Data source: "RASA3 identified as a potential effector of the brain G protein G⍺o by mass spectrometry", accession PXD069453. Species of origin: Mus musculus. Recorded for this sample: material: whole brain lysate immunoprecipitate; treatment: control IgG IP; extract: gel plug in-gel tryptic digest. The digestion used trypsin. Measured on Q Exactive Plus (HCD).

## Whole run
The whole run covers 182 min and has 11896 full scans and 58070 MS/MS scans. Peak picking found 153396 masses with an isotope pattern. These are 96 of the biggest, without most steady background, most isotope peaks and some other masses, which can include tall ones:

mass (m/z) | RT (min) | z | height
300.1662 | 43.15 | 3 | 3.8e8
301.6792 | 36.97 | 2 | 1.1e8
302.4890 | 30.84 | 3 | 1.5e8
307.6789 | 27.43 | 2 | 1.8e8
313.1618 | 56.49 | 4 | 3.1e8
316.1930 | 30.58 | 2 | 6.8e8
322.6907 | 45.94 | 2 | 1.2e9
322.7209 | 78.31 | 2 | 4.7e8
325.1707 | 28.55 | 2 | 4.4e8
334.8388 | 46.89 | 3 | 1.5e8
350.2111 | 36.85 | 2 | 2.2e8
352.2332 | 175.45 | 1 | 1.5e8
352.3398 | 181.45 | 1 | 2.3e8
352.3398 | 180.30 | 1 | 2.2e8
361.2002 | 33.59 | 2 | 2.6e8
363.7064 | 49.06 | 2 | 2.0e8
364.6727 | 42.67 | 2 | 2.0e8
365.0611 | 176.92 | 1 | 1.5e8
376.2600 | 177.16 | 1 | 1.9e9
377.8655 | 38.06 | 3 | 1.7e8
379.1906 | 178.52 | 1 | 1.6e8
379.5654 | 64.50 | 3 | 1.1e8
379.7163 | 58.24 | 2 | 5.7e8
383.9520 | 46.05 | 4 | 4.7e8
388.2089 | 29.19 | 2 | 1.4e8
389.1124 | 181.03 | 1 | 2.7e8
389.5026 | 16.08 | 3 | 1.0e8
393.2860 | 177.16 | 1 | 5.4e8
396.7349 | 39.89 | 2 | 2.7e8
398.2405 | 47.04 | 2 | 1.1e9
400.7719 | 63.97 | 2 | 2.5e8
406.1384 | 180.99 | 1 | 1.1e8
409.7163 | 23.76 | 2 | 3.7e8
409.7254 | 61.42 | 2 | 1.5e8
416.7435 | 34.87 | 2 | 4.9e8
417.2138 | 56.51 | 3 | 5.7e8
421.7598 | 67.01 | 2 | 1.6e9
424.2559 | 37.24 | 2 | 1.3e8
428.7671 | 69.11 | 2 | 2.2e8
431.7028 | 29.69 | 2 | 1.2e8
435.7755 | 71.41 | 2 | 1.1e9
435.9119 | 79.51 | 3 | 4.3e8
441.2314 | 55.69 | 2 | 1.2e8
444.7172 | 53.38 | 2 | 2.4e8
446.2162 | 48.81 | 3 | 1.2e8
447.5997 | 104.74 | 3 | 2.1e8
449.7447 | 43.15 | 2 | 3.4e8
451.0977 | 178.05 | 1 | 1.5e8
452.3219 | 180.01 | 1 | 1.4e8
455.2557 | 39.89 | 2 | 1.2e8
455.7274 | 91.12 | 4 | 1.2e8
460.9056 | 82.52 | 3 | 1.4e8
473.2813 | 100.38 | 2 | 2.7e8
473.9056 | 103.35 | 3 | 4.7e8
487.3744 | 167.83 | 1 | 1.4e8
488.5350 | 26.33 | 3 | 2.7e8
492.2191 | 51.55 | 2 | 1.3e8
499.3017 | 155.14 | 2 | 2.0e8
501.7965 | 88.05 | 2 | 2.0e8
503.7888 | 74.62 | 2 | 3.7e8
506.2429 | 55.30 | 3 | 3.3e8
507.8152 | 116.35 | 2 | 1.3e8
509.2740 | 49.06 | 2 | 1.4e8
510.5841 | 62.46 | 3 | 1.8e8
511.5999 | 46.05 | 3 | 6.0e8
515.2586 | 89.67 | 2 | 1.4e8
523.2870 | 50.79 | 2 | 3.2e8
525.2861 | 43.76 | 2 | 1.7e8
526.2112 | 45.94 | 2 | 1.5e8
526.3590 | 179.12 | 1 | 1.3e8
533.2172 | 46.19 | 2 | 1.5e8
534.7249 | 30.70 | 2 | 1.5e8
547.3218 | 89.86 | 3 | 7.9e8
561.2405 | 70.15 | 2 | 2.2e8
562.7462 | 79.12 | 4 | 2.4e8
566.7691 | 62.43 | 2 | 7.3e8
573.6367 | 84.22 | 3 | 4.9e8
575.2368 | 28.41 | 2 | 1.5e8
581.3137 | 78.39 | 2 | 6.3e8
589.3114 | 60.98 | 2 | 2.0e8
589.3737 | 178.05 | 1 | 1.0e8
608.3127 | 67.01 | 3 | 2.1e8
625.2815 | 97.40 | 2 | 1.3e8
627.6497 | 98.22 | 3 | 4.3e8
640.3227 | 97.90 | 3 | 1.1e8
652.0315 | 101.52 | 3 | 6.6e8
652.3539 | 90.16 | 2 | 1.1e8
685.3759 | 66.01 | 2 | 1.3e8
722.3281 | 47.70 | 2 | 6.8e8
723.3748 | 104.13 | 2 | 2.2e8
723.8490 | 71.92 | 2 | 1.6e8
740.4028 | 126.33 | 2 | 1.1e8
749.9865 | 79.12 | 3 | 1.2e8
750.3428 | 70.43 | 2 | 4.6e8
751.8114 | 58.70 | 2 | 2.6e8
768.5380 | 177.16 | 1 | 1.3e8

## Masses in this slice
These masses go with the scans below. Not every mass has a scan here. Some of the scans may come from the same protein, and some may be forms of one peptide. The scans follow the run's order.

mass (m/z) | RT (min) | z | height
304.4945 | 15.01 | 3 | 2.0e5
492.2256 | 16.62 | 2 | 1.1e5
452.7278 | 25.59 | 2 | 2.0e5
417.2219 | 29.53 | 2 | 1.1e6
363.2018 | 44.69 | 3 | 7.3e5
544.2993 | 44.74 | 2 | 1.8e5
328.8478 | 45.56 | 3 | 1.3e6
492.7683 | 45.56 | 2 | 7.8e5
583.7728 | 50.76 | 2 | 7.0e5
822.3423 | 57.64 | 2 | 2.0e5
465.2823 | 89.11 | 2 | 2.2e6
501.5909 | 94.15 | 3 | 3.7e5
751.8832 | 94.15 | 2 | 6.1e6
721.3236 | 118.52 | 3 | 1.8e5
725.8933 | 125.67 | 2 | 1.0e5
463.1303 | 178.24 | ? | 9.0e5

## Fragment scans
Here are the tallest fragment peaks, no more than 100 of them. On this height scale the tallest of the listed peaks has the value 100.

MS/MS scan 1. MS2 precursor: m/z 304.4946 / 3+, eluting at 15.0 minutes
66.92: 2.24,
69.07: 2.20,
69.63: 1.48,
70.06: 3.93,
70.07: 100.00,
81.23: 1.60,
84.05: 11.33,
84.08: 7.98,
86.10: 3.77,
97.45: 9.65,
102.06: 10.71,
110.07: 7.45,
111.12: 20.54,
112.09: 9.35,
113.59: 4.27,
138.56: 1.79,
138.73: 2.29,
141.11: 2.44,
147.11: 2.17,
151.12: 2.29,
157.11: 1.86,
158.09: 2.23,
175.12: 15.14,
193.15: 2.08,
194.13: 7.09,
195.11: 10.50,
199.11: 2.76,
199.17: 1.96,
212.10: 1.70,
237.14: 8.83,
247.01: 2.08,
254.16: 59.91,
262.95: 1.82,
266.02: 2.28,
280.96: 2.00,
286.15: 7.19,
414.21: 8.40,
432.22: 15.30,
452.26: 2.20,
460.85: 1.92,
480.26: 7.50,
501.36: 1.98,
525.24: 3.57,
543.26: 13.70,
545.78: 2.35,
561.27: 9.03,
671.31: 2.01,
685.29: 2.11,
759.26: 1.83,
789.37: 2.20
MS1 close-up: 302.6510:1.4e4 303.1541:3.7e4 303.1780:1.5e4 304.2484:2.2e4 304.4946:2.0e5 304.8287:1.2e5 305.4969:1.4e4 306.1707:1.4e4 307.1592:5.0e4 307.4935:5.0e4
Call: RPPEEQR [0.98]
Peak assignments:
  70.07 immonium P
  84.05 immonium E-H2O
  102.06 immonium E
  112.09 immonium R-NH3
  157.11 y1-H2O
  158.09 y1-NH3
  175.12 y1
  195.11 internal-PP
  237.14 b2-NH3
  254.16 b2
  286.15 y2-NH3
  414.21 y3-H2O
  432.22 y3
  480.26 b4
  543.26 y4-H2O
  561.27 y4

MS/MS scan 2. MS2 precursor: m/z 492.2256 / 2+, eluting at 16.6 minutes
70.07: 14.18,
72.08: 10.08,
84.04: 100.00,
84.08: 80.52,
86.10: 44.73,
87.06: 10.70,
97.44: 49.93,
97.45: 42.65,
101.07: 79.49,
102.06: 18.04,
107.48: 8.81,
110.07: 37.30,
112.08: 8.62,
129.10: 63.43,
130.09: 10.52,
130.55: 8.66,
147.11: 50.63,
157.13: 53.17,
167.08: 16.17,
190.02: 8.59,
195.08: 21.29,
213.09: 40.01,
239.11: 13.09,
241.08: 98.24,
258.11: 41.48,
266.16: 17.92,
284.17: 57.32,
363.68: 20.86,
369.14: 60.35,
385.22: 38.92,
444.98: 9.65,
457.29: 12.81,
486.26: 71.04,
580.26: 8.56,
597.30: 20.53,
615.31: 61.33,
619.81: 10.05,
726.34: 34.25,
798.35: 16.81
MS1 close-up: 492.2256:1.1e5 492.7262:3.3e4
Call: [Gln->pyro-Glu]-QEQETTHK [0.99]
Peak assignments:
  84.04 a1
  84.08 immonium K-NH3
  101.07 immonium Q
  102.06 immonium E
  110.07 immonium H
  129.10 y1-H2O
  130.09 y1-NH3
  147.11 y1
  213.09 a2
  239.11 internal-TH
  241.08 b2
  258.11 internal-EQ
  266.16 y2-H2O
  284.17 y2
  363.68 y6-NH3^2
  369.14 b3
  385.22 y3
  486.26 y4
  597.30 y5-H2O
  615.31 y5
  726.34 y6-NH3

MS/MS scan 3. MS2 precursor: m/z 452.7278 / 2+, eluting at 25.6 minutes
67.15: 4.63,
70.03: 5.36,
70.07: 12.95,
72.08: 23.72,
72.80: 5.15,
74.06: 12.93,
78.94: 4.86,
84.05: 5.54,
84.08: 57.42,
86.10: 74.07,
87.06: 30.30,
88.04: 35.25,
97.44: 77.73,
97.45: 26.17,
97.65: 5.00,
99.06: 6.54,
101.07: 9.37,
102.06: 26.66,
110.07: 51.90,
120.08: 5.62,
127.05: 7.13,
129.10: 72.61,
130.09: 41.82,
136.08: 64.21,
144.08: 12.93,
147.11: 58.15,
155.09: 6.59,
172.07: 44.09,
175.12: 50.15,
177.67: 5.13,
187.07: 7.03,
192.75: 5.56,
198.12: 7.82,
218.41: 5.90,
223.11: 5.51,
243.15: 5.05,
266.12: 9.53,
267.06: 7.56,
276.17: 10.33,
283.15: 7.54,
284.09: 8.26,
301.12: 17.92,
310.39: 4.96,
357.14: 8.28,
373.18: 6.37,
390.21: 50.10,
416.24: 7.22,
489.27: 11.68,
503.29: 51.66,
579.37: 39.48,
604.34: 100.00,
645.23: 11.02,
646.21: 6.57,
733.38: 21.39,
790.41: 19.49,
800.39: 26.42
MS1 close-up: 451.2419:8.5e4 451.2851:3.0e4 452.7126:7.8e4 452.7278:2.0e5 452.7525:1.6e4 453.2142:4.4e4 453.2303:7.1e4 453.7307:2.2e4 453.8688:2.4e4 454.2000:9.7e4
Call: NGETINTR [0.99]
Peak assignments:
  74.06 immonium T
  84.05 immonium E-H2O
  86.10 immonium L/I
  87.06 a1
  102.06 immonium E
  144.08 a2
  172.07 b2
  175.12 y1
  243.15 y4-H2O^2
  276.17 y2
  284.09 b3-NH3
  301.12 b3
  373.18 y3-NH3
  390.21 y3
  503.29 y4
  604.34 y5
  733.38 y6
  790.41 y7

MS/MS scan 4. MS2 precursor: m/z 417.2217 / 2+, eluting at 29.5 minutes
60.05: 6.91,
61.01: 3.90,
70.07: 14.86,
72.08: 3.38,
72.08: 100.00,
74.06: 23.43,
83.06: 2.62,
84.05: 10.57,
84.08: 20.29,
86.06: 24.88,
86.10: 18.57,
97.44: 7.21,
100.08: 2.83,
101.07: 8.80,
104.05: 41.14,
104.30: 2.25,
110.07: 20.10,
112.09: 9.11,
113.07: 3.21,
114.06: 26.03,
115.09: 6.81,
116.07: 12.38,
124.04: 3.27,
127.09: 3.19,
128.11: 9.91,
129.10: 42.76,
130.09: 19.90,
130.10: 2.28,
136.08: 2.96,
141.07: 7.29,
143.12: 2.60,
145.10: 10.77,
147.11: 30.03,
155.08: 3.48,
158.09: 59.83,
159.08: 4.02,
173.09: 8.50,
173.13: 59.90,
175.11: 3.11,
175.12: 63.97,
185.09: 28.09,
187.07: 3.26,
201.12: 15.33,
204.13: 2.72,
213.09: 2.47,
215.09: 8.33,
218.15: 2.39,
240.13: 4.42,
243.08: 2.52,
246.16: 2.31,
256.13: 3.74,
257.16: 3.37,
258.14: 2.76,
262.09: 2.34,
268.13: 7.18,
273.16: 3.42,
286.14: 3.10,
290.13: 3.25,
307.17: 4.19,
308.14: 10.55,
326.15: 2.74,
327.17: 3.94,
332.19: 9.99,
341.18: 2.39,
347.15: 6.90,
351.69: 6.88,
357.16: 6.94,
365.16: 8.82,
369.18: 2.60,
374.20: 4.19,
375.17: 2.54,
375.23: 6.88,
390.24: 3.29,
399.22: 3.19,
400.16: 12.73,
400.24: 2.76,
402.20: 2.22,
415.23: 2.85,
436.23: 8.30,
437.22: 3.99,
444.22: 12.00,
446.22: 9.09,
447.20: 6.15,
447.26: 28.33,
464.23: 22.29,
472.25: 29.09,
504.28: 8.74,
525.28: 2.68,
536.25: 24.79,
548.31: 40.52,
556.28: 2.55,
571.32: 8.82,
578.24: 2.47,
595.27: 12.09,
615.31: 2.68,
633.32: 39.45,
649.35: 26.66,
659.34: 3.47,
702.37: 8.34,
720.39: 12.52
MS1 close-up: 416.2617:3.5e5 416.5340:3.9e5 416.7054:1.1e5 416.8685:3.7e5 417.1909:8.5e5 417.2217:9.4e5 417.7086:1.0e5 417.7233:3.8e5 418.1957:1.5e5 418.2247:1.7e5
Call: [Acetyl]-AATTGSGVK [0.99]
Peak assignments:
  60.05 immonium S
  72.08 immonium V
  74.06 immonium T
  84.08 immonium K-NH3
  86.06 a1
  114.06 b1
  129.10 y1-H2O
  130.09 y1-NH3
  147.11 y1
  185.09 b2
  258.14 a3
  268.13 b3-H2O
  286.14 b3
  351.69 y8-H2O^2
  369.18 b4-H2O
  390.24 y4
  447.26 y5
  548.31 y6
  649.35 y7
  702.37 y8-H2O
  720.39 y8

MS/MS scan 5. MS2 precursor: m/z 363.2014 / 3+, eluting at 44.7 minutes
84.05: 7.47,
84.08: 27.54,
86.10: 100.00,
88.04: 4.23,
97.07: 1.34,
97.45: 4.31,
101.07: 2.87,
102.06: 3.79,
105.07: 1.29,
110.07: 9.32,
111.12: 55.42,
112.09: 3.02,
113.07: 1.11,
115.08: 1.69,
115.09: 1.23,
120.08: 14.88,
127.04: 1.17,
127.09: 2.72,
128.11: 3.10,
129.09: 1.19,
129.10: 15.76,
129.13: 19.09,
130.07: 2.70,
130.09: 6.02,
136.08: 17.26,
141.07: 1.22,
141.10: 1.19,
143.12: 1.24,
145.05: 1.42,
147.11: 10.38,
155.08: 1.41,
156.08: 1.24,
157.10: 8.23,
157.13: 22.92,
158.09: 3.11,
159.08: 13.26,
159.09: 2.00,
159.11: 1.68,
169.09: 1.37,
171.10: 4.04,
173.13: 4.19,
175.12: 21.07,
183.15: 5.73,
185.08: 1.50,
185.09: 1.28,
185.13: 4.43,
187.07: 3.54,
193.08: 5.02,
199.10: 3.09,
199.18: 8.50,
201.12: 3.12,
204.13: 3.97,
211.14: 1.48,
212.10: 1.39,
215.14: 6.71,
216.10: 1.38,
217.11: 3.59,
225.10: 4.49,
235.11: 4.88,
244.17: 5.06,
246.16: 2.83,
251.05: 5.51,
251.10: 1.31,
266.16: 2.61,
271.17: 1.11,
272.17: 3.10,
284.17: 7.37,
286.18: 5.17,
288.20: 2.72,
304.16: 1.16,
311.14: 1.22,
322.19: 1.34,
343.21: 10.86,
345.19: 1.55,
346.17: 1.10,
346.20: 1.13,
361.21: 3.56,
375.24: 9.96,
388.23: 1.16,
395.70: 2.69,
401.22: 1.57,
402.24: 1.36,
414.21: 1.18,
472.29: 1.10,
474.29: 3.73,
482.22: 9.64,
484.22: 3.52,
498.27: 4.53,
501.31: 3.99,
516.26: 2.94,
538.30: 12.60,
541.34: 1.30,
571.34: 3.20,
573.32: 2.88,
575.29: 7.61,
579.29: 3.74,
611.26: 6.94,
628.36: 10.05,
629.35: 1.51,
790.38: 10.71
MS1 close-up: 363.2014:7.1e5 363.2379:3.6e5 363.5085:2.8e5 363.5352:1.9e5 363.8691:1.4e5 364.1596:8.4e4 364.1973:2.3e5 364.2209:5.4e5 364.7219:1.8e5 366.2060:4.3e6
Call: ALISQYQHK [0.98]
Peak assignments:
  84.05 immonium Q-NH3
  84.08 immonium K-NH3
  86.10 immonium L/I
  101.07 immonium Q
  110.07 immonium H
  129.10 y1-H2O
  130.09 y1-NH3
  136.08 immonium Y
  147.11 y1
  157.13 a2
  185.13 b2
  266.16 y2-H2O
  284.17 y2
  395.70 y6^2
  575.29 y4
  790.38 y6

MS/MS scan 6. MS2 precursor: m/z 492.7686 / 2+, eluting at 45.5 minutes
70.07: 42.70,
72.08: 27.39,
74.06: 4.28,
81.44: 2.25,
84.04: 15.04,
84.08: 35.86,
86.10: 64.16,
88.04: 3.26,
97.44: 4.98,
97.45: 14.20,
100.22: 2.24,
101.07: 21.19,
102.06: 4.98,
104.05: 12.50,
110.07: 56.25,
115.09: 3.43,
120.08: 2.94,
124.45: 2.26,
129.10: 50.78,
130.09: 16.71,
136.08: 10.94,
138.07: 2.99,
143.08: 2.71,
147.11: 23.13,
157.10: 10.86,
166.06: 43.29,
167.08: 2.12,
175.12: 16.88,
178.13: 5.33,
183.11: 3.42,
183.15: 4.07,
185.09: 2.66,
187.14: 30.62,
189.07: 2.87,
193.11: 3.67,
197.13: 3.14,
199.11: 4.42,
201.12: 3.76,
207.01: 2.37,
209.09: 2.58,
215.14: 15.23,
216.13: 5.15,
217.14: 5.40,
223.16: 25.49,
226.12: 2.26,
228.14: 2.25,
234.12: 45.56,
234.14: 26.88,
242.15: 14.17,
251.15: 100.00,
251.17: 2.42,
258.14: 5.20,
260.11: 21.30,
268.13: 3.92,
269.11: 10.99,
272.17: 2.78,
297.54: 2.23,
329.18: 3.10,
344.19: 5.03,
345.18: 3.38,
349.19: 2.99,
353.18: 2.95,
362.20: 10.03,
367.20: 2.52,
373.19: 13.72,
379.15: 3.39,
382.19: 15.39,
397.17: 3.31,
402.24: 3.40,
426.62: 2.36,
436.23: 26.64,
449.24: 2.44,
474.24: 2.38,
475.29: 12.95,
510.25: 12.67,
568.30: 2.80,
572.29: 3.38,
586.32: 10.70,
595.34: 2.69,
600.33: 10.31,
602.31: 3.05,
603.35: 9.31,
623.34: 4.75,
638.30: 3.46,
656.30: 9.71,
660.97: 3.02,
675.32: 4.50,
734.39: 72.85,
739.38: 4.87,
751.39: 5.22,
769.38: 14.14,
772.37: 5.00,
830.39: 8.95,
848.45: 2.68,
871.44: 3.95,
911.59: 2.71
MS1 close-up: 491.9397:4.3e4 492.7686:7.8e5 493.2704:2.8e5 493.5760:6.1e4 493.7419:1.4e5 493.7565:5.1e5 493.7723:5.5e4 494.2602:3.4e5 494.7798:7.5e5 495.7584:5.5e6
Call: LHMQLQSK [0.99]
Peak assignments:
  84.04 immonium Q-NH3
  84.08 immonium K-NH3
  86.10 immonium L/I
  101.07 immonium Q
  104.05 immonium M
  110.07 immonium H
  129.10 y1-H2O
  130.09 y1-NH3
  147.11 y1
  216.13 y2-H2O
  223.16 a2
  234.14 y2
  242.15 internal-QL
  251.15 b2
  260.11 internal-MQ
  269.11 internal-HM
  329.18 internal-LQS
  344.19 y3-H2O
  345.18 y3-NH3
  362.20 y3
  367.20 b6-H2O^2
  373.19 internal-MQL
  382.19 b3
  397.17 internal-HMQ
  436.23 y7^2
  475.29 y4
  510.25 b4
  586.32 y5-NH3
  595.34 a5
  603.35 y5
  623.34 b5
  734.39 y6
  751.39 b6
  871.44 y7

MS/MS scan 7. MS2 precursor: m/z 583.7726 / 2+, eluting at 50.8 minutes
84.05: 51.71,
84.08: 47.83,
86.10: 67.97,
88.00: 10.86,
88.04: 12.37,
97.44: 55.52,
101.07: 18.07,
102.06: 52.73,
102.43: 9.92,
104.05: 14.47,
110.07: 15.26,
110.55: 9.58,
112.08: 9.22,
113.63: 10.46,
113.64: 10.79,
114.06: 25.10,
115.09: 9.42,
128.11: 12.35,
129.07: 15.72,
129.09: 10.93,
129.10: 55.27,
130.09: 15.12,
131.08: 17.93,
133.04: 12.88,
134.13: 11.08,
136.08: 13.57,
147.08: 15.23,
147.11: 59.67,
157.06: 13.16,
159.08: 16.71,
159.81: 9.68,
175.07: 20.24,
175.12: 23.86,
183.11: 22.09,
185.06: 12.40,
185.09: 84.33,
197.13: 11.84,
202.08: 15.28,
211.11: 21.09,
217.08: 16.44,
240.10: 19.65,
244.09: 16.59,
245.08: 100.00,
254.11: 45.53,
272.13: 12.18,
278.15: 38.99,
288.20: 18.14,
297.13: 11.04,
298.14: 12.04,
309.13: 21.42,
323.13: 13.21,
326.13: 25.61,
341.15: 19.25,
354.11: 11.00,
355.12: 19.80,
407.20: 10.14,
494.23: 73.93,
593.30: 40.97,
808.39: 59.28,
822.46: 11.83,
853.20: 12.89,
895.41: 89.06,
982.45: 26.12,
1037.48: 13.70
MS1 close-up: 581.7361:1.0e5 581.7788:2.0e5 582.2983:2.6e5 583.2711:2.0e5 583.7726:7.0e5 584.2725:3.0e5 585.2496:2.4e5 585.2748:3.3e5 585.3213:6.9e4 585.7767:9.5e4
Call: [Acetyl]-AASSSQVSEMK [0.99]
Peak assignments:
  84.05 immonium E-H2O
  84.08 immonium K-NH3
  101.07 immonium Q
  102.06 immonium E
  104.05 immonium M
  114.06 b1
  129.10 y1-H2O
  130.09 y1-NH3
  147.11 y1
  185.09 b2
  254.11 b3-H2O
  272.13 b3
  278.15 y2
  341.15 b4-H2O
  407.20 y3
  494.23 y4
  593.30 y5
  808.39 y7
  895.41 y8
  982.45 y9

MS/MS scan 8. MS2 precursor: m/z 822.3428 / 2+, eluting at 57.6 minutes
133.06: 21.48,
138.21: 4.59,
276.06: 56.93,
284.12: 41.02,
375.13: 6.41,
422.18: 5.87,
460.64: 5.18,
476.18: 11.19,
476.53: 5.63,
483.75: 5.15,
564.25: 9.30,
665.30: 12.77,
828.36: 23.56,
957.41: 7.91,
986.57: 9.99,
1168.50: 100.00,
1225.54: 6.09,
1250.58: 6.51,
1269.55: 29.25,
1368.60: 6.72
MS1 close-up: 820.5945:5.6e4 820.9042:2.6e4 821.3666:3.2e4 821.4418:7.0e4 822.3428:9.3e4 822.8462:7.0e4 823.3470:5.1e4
Call: DC[Carbamidomethyl]VTPNEYTAAC[Carbamidomethyl]SR [0.99]
Peak assignments:
  276.06 b2
  375.13 b3
  422.18 y3
  476.18 b4
  564.25 y5
  665.30 y6
  828.36 y7
  957.41 y8
  1168.50 y10
  1269.55 y11
  1368.60 y12

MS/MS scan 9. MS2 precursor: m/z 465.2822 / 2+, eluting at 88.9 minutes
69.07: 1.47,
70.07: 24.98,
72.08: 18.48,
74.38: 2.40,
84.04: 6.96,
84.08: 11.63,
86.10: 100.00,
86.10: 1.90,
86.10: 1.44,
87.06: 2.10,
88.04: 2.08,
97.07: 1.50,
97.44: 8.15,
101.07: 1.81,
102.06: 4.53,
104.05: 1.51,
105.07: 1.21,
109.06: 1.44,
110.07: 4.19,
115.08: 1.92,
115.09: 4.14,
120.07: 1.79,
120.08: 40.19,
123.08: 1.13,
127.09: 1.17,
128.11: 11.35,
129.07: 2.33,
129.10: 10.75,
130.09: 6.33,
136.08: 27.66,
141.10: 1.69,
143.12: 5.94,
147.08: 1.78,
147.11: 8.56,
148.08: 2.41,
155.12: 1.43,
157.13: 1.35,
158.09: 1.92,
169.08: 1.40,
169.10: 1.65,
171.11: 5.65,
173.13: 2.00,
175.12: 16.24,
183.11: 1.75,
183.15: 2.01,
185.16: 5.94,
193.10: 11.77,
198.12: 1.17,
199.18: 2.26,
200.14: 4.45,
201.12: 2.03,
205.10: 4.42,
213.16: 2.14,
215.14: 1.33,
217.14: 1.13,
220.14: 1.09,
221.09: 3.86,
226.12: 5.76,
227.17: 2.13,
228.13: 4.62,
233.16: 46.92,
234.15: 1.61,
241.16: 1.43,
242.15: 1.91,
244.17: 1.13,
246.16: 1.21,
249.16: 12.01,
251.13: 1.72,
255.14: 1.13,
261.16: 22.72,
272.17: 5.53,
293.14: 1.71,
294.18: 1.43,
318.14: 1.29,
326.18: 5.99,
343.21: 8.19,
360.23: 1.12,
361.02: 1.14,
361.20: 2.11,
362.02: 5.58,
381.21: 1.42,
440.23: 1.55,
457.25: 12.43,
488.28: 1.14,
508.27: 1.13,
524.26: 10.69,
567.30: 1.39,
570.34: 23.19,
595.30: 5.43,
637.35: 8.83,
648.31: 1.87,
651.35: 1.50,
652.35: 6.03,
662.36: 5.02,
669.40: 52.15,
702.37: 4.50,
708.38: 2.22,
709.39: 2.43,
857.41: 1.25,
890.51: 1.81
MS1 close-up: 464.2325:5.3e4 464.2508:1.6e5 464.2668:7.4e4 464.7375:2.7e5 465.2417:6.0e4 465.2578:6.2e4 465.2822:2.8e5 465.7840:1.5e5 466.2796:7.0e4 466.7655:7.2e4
Call: FIVLNPAR [0.99]
Peak assignments:
  70.07 immonium P
  72.08 immonium V
  86.10 immonium L/I
  87.06 immonium N
  120.08 immonium F
  141.10 internal-PA-CO
  158.09 y1-NH3
  169.10 internal-PA
  175.12 y1
  185.16 internal-IV-CO
  200.14 internal-LN-CO
  213.16 internal-IV
  228.13 internal-LN
  233.16 a2
  246.16 y2
  261.16 b2
  326.18 y3-NH3
  343.21 y3
  360.23 b3
  440.23 y4-NH3
  457.25 y4
  570.34 y5
  669.40 y6

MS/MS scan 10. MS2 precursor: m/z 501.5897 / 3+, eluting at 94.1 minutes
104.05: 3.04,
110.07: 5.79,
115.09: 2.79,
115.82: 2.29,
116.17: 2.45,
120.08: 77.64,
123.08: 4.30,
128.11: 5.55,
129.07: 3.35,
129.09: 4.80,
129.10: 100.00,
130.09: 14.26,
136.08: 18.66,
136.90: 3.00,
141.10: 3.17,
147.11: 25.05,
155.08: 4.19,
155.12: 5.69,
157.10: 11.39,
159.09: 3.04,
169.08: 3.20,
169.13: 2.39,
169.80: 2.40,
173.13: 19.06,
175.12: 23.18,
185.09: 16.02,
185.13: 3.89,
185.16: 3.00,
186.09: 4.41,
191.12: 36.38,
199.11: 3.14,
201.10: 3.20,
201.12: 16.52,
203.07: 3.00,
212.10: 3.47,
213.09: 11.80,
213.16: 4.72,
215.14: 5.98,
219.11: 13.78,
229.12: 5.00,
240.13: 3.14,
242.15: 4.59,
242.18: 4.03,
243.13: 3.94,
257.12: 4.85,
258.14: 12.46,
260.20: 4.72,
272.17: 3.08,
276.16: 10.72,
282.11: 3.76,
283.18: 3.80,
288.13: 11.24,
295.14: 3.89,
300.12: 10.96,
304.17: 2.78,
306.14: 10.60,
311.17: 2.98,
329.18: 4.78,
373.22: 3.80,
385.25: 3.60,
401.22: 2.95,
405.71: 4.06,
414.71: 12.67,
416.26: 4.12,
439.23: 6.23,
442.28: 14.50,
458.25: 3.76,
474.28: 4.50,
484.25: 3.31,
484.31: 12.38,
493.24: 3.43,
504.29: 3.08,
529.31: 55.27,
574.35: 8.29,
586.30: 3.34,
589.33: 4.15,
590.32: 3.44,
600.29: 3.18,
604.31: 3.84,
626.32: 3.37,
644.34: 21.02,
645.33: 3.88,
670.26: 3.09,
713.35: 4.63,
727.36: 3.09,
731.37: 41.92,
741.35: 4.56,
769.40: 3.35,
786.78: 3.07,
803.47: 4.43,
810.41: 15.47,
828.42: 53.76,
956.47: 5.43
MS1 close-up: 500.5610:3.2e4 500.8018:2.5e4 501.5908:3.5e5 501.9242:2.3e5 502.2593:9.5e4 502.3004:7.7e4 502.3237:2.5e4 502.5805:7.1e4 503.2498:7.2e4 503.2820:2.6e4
Call: AFSIQGAPSDSGPLR [0.99]
Peak assignments:
  120.08 immonium F
  129.07 internal-GA
  155.08 internal-GP
  157.10 internal-PS-CO
  173.13 internal-SI-CO
  175.12 y1
  185.09 internal-PS
  186.09 internal-QG
  191.12 a2
  201.10 b2-H2O
  201.12 internal-SI
  203.07 internal-SD
  219.11 b2
  242.15 internal-IQ
  257.12 internal-QGA
  282.11 internal-PSD-H2O
  288.13 b3-H2O
  300.12 internal-PSD
  306.14 b3
  311.17 internal-SIQ-H2O
  329.18 internal-SIQ
  385.25 y3
  401.22 b4-H2O
  405.71 y8-H2O^2
  414.71 y8^2
  442.28 y4
  529.31 y5
  586.30 b6-H2O
  604.31 b6
  626.32 y6-H2O
  644.34 y6
  713.35 y7-H2O
  731.37 y7
  810.41 y8-H2O
  828.42 y8
  956.47 y10

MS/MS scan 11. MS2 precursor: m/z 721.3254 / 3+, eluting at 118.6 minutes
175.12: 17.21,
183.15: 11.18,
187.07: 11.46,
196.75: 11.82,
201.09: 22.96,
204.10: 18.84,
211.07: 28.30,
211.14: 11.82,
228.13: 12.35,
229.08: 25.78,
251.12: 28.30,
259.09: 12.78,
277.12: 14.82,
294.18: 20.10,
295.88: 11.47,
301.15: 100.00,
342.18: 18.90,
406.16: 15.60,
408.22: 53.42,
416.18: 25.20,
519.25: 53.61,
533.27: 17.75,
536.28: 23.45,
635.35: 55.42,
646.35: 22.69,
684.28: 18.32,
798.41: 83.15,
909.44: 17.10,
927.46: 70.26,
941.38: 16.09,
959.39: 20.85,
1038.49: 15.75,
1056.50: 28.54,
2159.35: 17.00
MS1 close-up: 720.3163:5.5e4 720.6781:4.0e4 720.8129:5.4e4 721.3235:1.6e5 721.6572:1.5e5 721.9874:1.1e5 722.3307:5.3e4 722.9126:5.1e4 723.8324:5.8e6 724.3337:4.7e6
Call: [Acetyl]-ADETKDEQFEEYVQNFK [0.80]
Peak assignments:
  201.09 a2
  211.07 b2-H2O
  228.13 internal-VQ
  229.08 b2
  259.09 internal-EE
  277.12 internal-FE
  294.18 y2
  342.18 internal-VQN
  406.16 internal-FEE
  408.22 y3
  519.25 y4-NH3
  536.28 y4
  635.35 y5
  684.28 b6-H2O
  798.41 y6
  909.44 y7-H2O
  927.46 y7
  941.38 b8-H2O
  959.39 b8
  1038.49 y8-H2O
  1056.50 y8

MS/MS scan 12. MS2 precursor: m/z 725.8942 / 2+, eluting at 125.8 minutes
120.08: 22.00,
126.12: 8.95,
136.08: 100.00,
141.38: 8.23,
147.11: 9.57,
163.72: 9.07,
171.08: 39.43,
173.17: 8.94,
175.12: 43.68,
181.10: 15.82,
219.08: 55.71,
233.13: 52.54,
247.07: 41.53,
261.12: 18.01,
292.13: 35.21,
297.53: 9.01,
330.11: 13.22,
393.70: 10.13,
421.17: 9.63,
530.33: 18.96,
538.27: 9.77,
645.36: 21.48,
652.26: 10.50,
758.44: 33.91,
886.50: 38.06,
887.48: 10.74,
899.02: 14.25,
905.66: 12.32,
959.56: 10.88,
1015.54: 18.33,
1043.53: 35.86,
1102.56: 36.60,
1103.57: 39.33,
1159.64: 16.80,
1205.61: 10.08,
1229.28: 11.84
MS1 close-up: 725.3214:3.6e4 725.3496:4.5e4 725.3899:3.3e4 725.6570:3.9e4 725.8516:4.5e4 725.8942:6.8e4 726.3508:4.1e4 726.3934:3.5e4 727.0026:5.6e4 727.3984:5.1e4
Call: YQEALSELATVVK [0.25]; or AAHRERLEAELR [0.10]
More than one peptide fits the precursor and some of the fragments.
Peak assignments for the first candidate:
  136.08 immonium Y
  147.11 y1
  292.13 b2
  421.17 b3
  959.56 y9
  1159.64 y11
  1205.61 b11

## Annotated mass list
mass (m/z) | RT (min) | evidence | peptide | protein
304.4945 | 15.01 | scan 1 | RPPEEQR | Elob
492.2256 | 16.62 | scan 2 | [Gln->pyro-Glu]-QEQETTHK | Cul1
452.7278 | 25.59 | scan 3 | NGETINTR | Cul1
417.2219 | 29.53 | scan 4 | [Acetyl]-AATTGSGVK | Ube2v1
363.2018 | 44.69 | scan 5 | ALISQYQHK | Dock3
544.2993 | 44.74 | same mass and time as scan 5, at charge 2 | ALISQYQHK | Dock3
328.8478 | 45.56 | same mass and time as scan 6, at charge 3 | LHMQLQSK | Napb
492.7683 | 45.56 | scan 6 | LHMQLQSK | Napb
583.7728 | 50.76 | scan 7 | [Acetyl]-AASSSQVSEMK | Prrt2
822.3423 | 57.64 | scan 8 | DC[Carbamidomethyl]VTPNEYTAAC[Carbamidomethyl]SR | Vps28
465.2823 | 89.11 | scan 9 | FIVLNPAR | Pals2
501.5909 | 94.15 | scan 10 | AFSIQGAPSDSGPLR | Amph
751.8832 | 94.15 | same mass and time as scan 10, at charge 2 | AFSIQGAPSDSGPLR | Amph
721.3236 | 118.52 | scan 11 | [Acetyl]-ADETKDEQFEEYVQNFK (uncertain) | Amph, if the peptide is right
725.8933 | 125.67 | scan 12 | YQEALSELATVVK (only a guess) | Protein C1orf43 homolog (Q8R092), if the peptide is right
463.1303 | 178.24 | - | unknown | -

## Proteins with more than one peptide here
- Scans 2 and 3: 2 peptides of Cullin-1 (Cul1, Q9WTX6). These scans cover residues 192-199 and 694-701 of its 776 residues.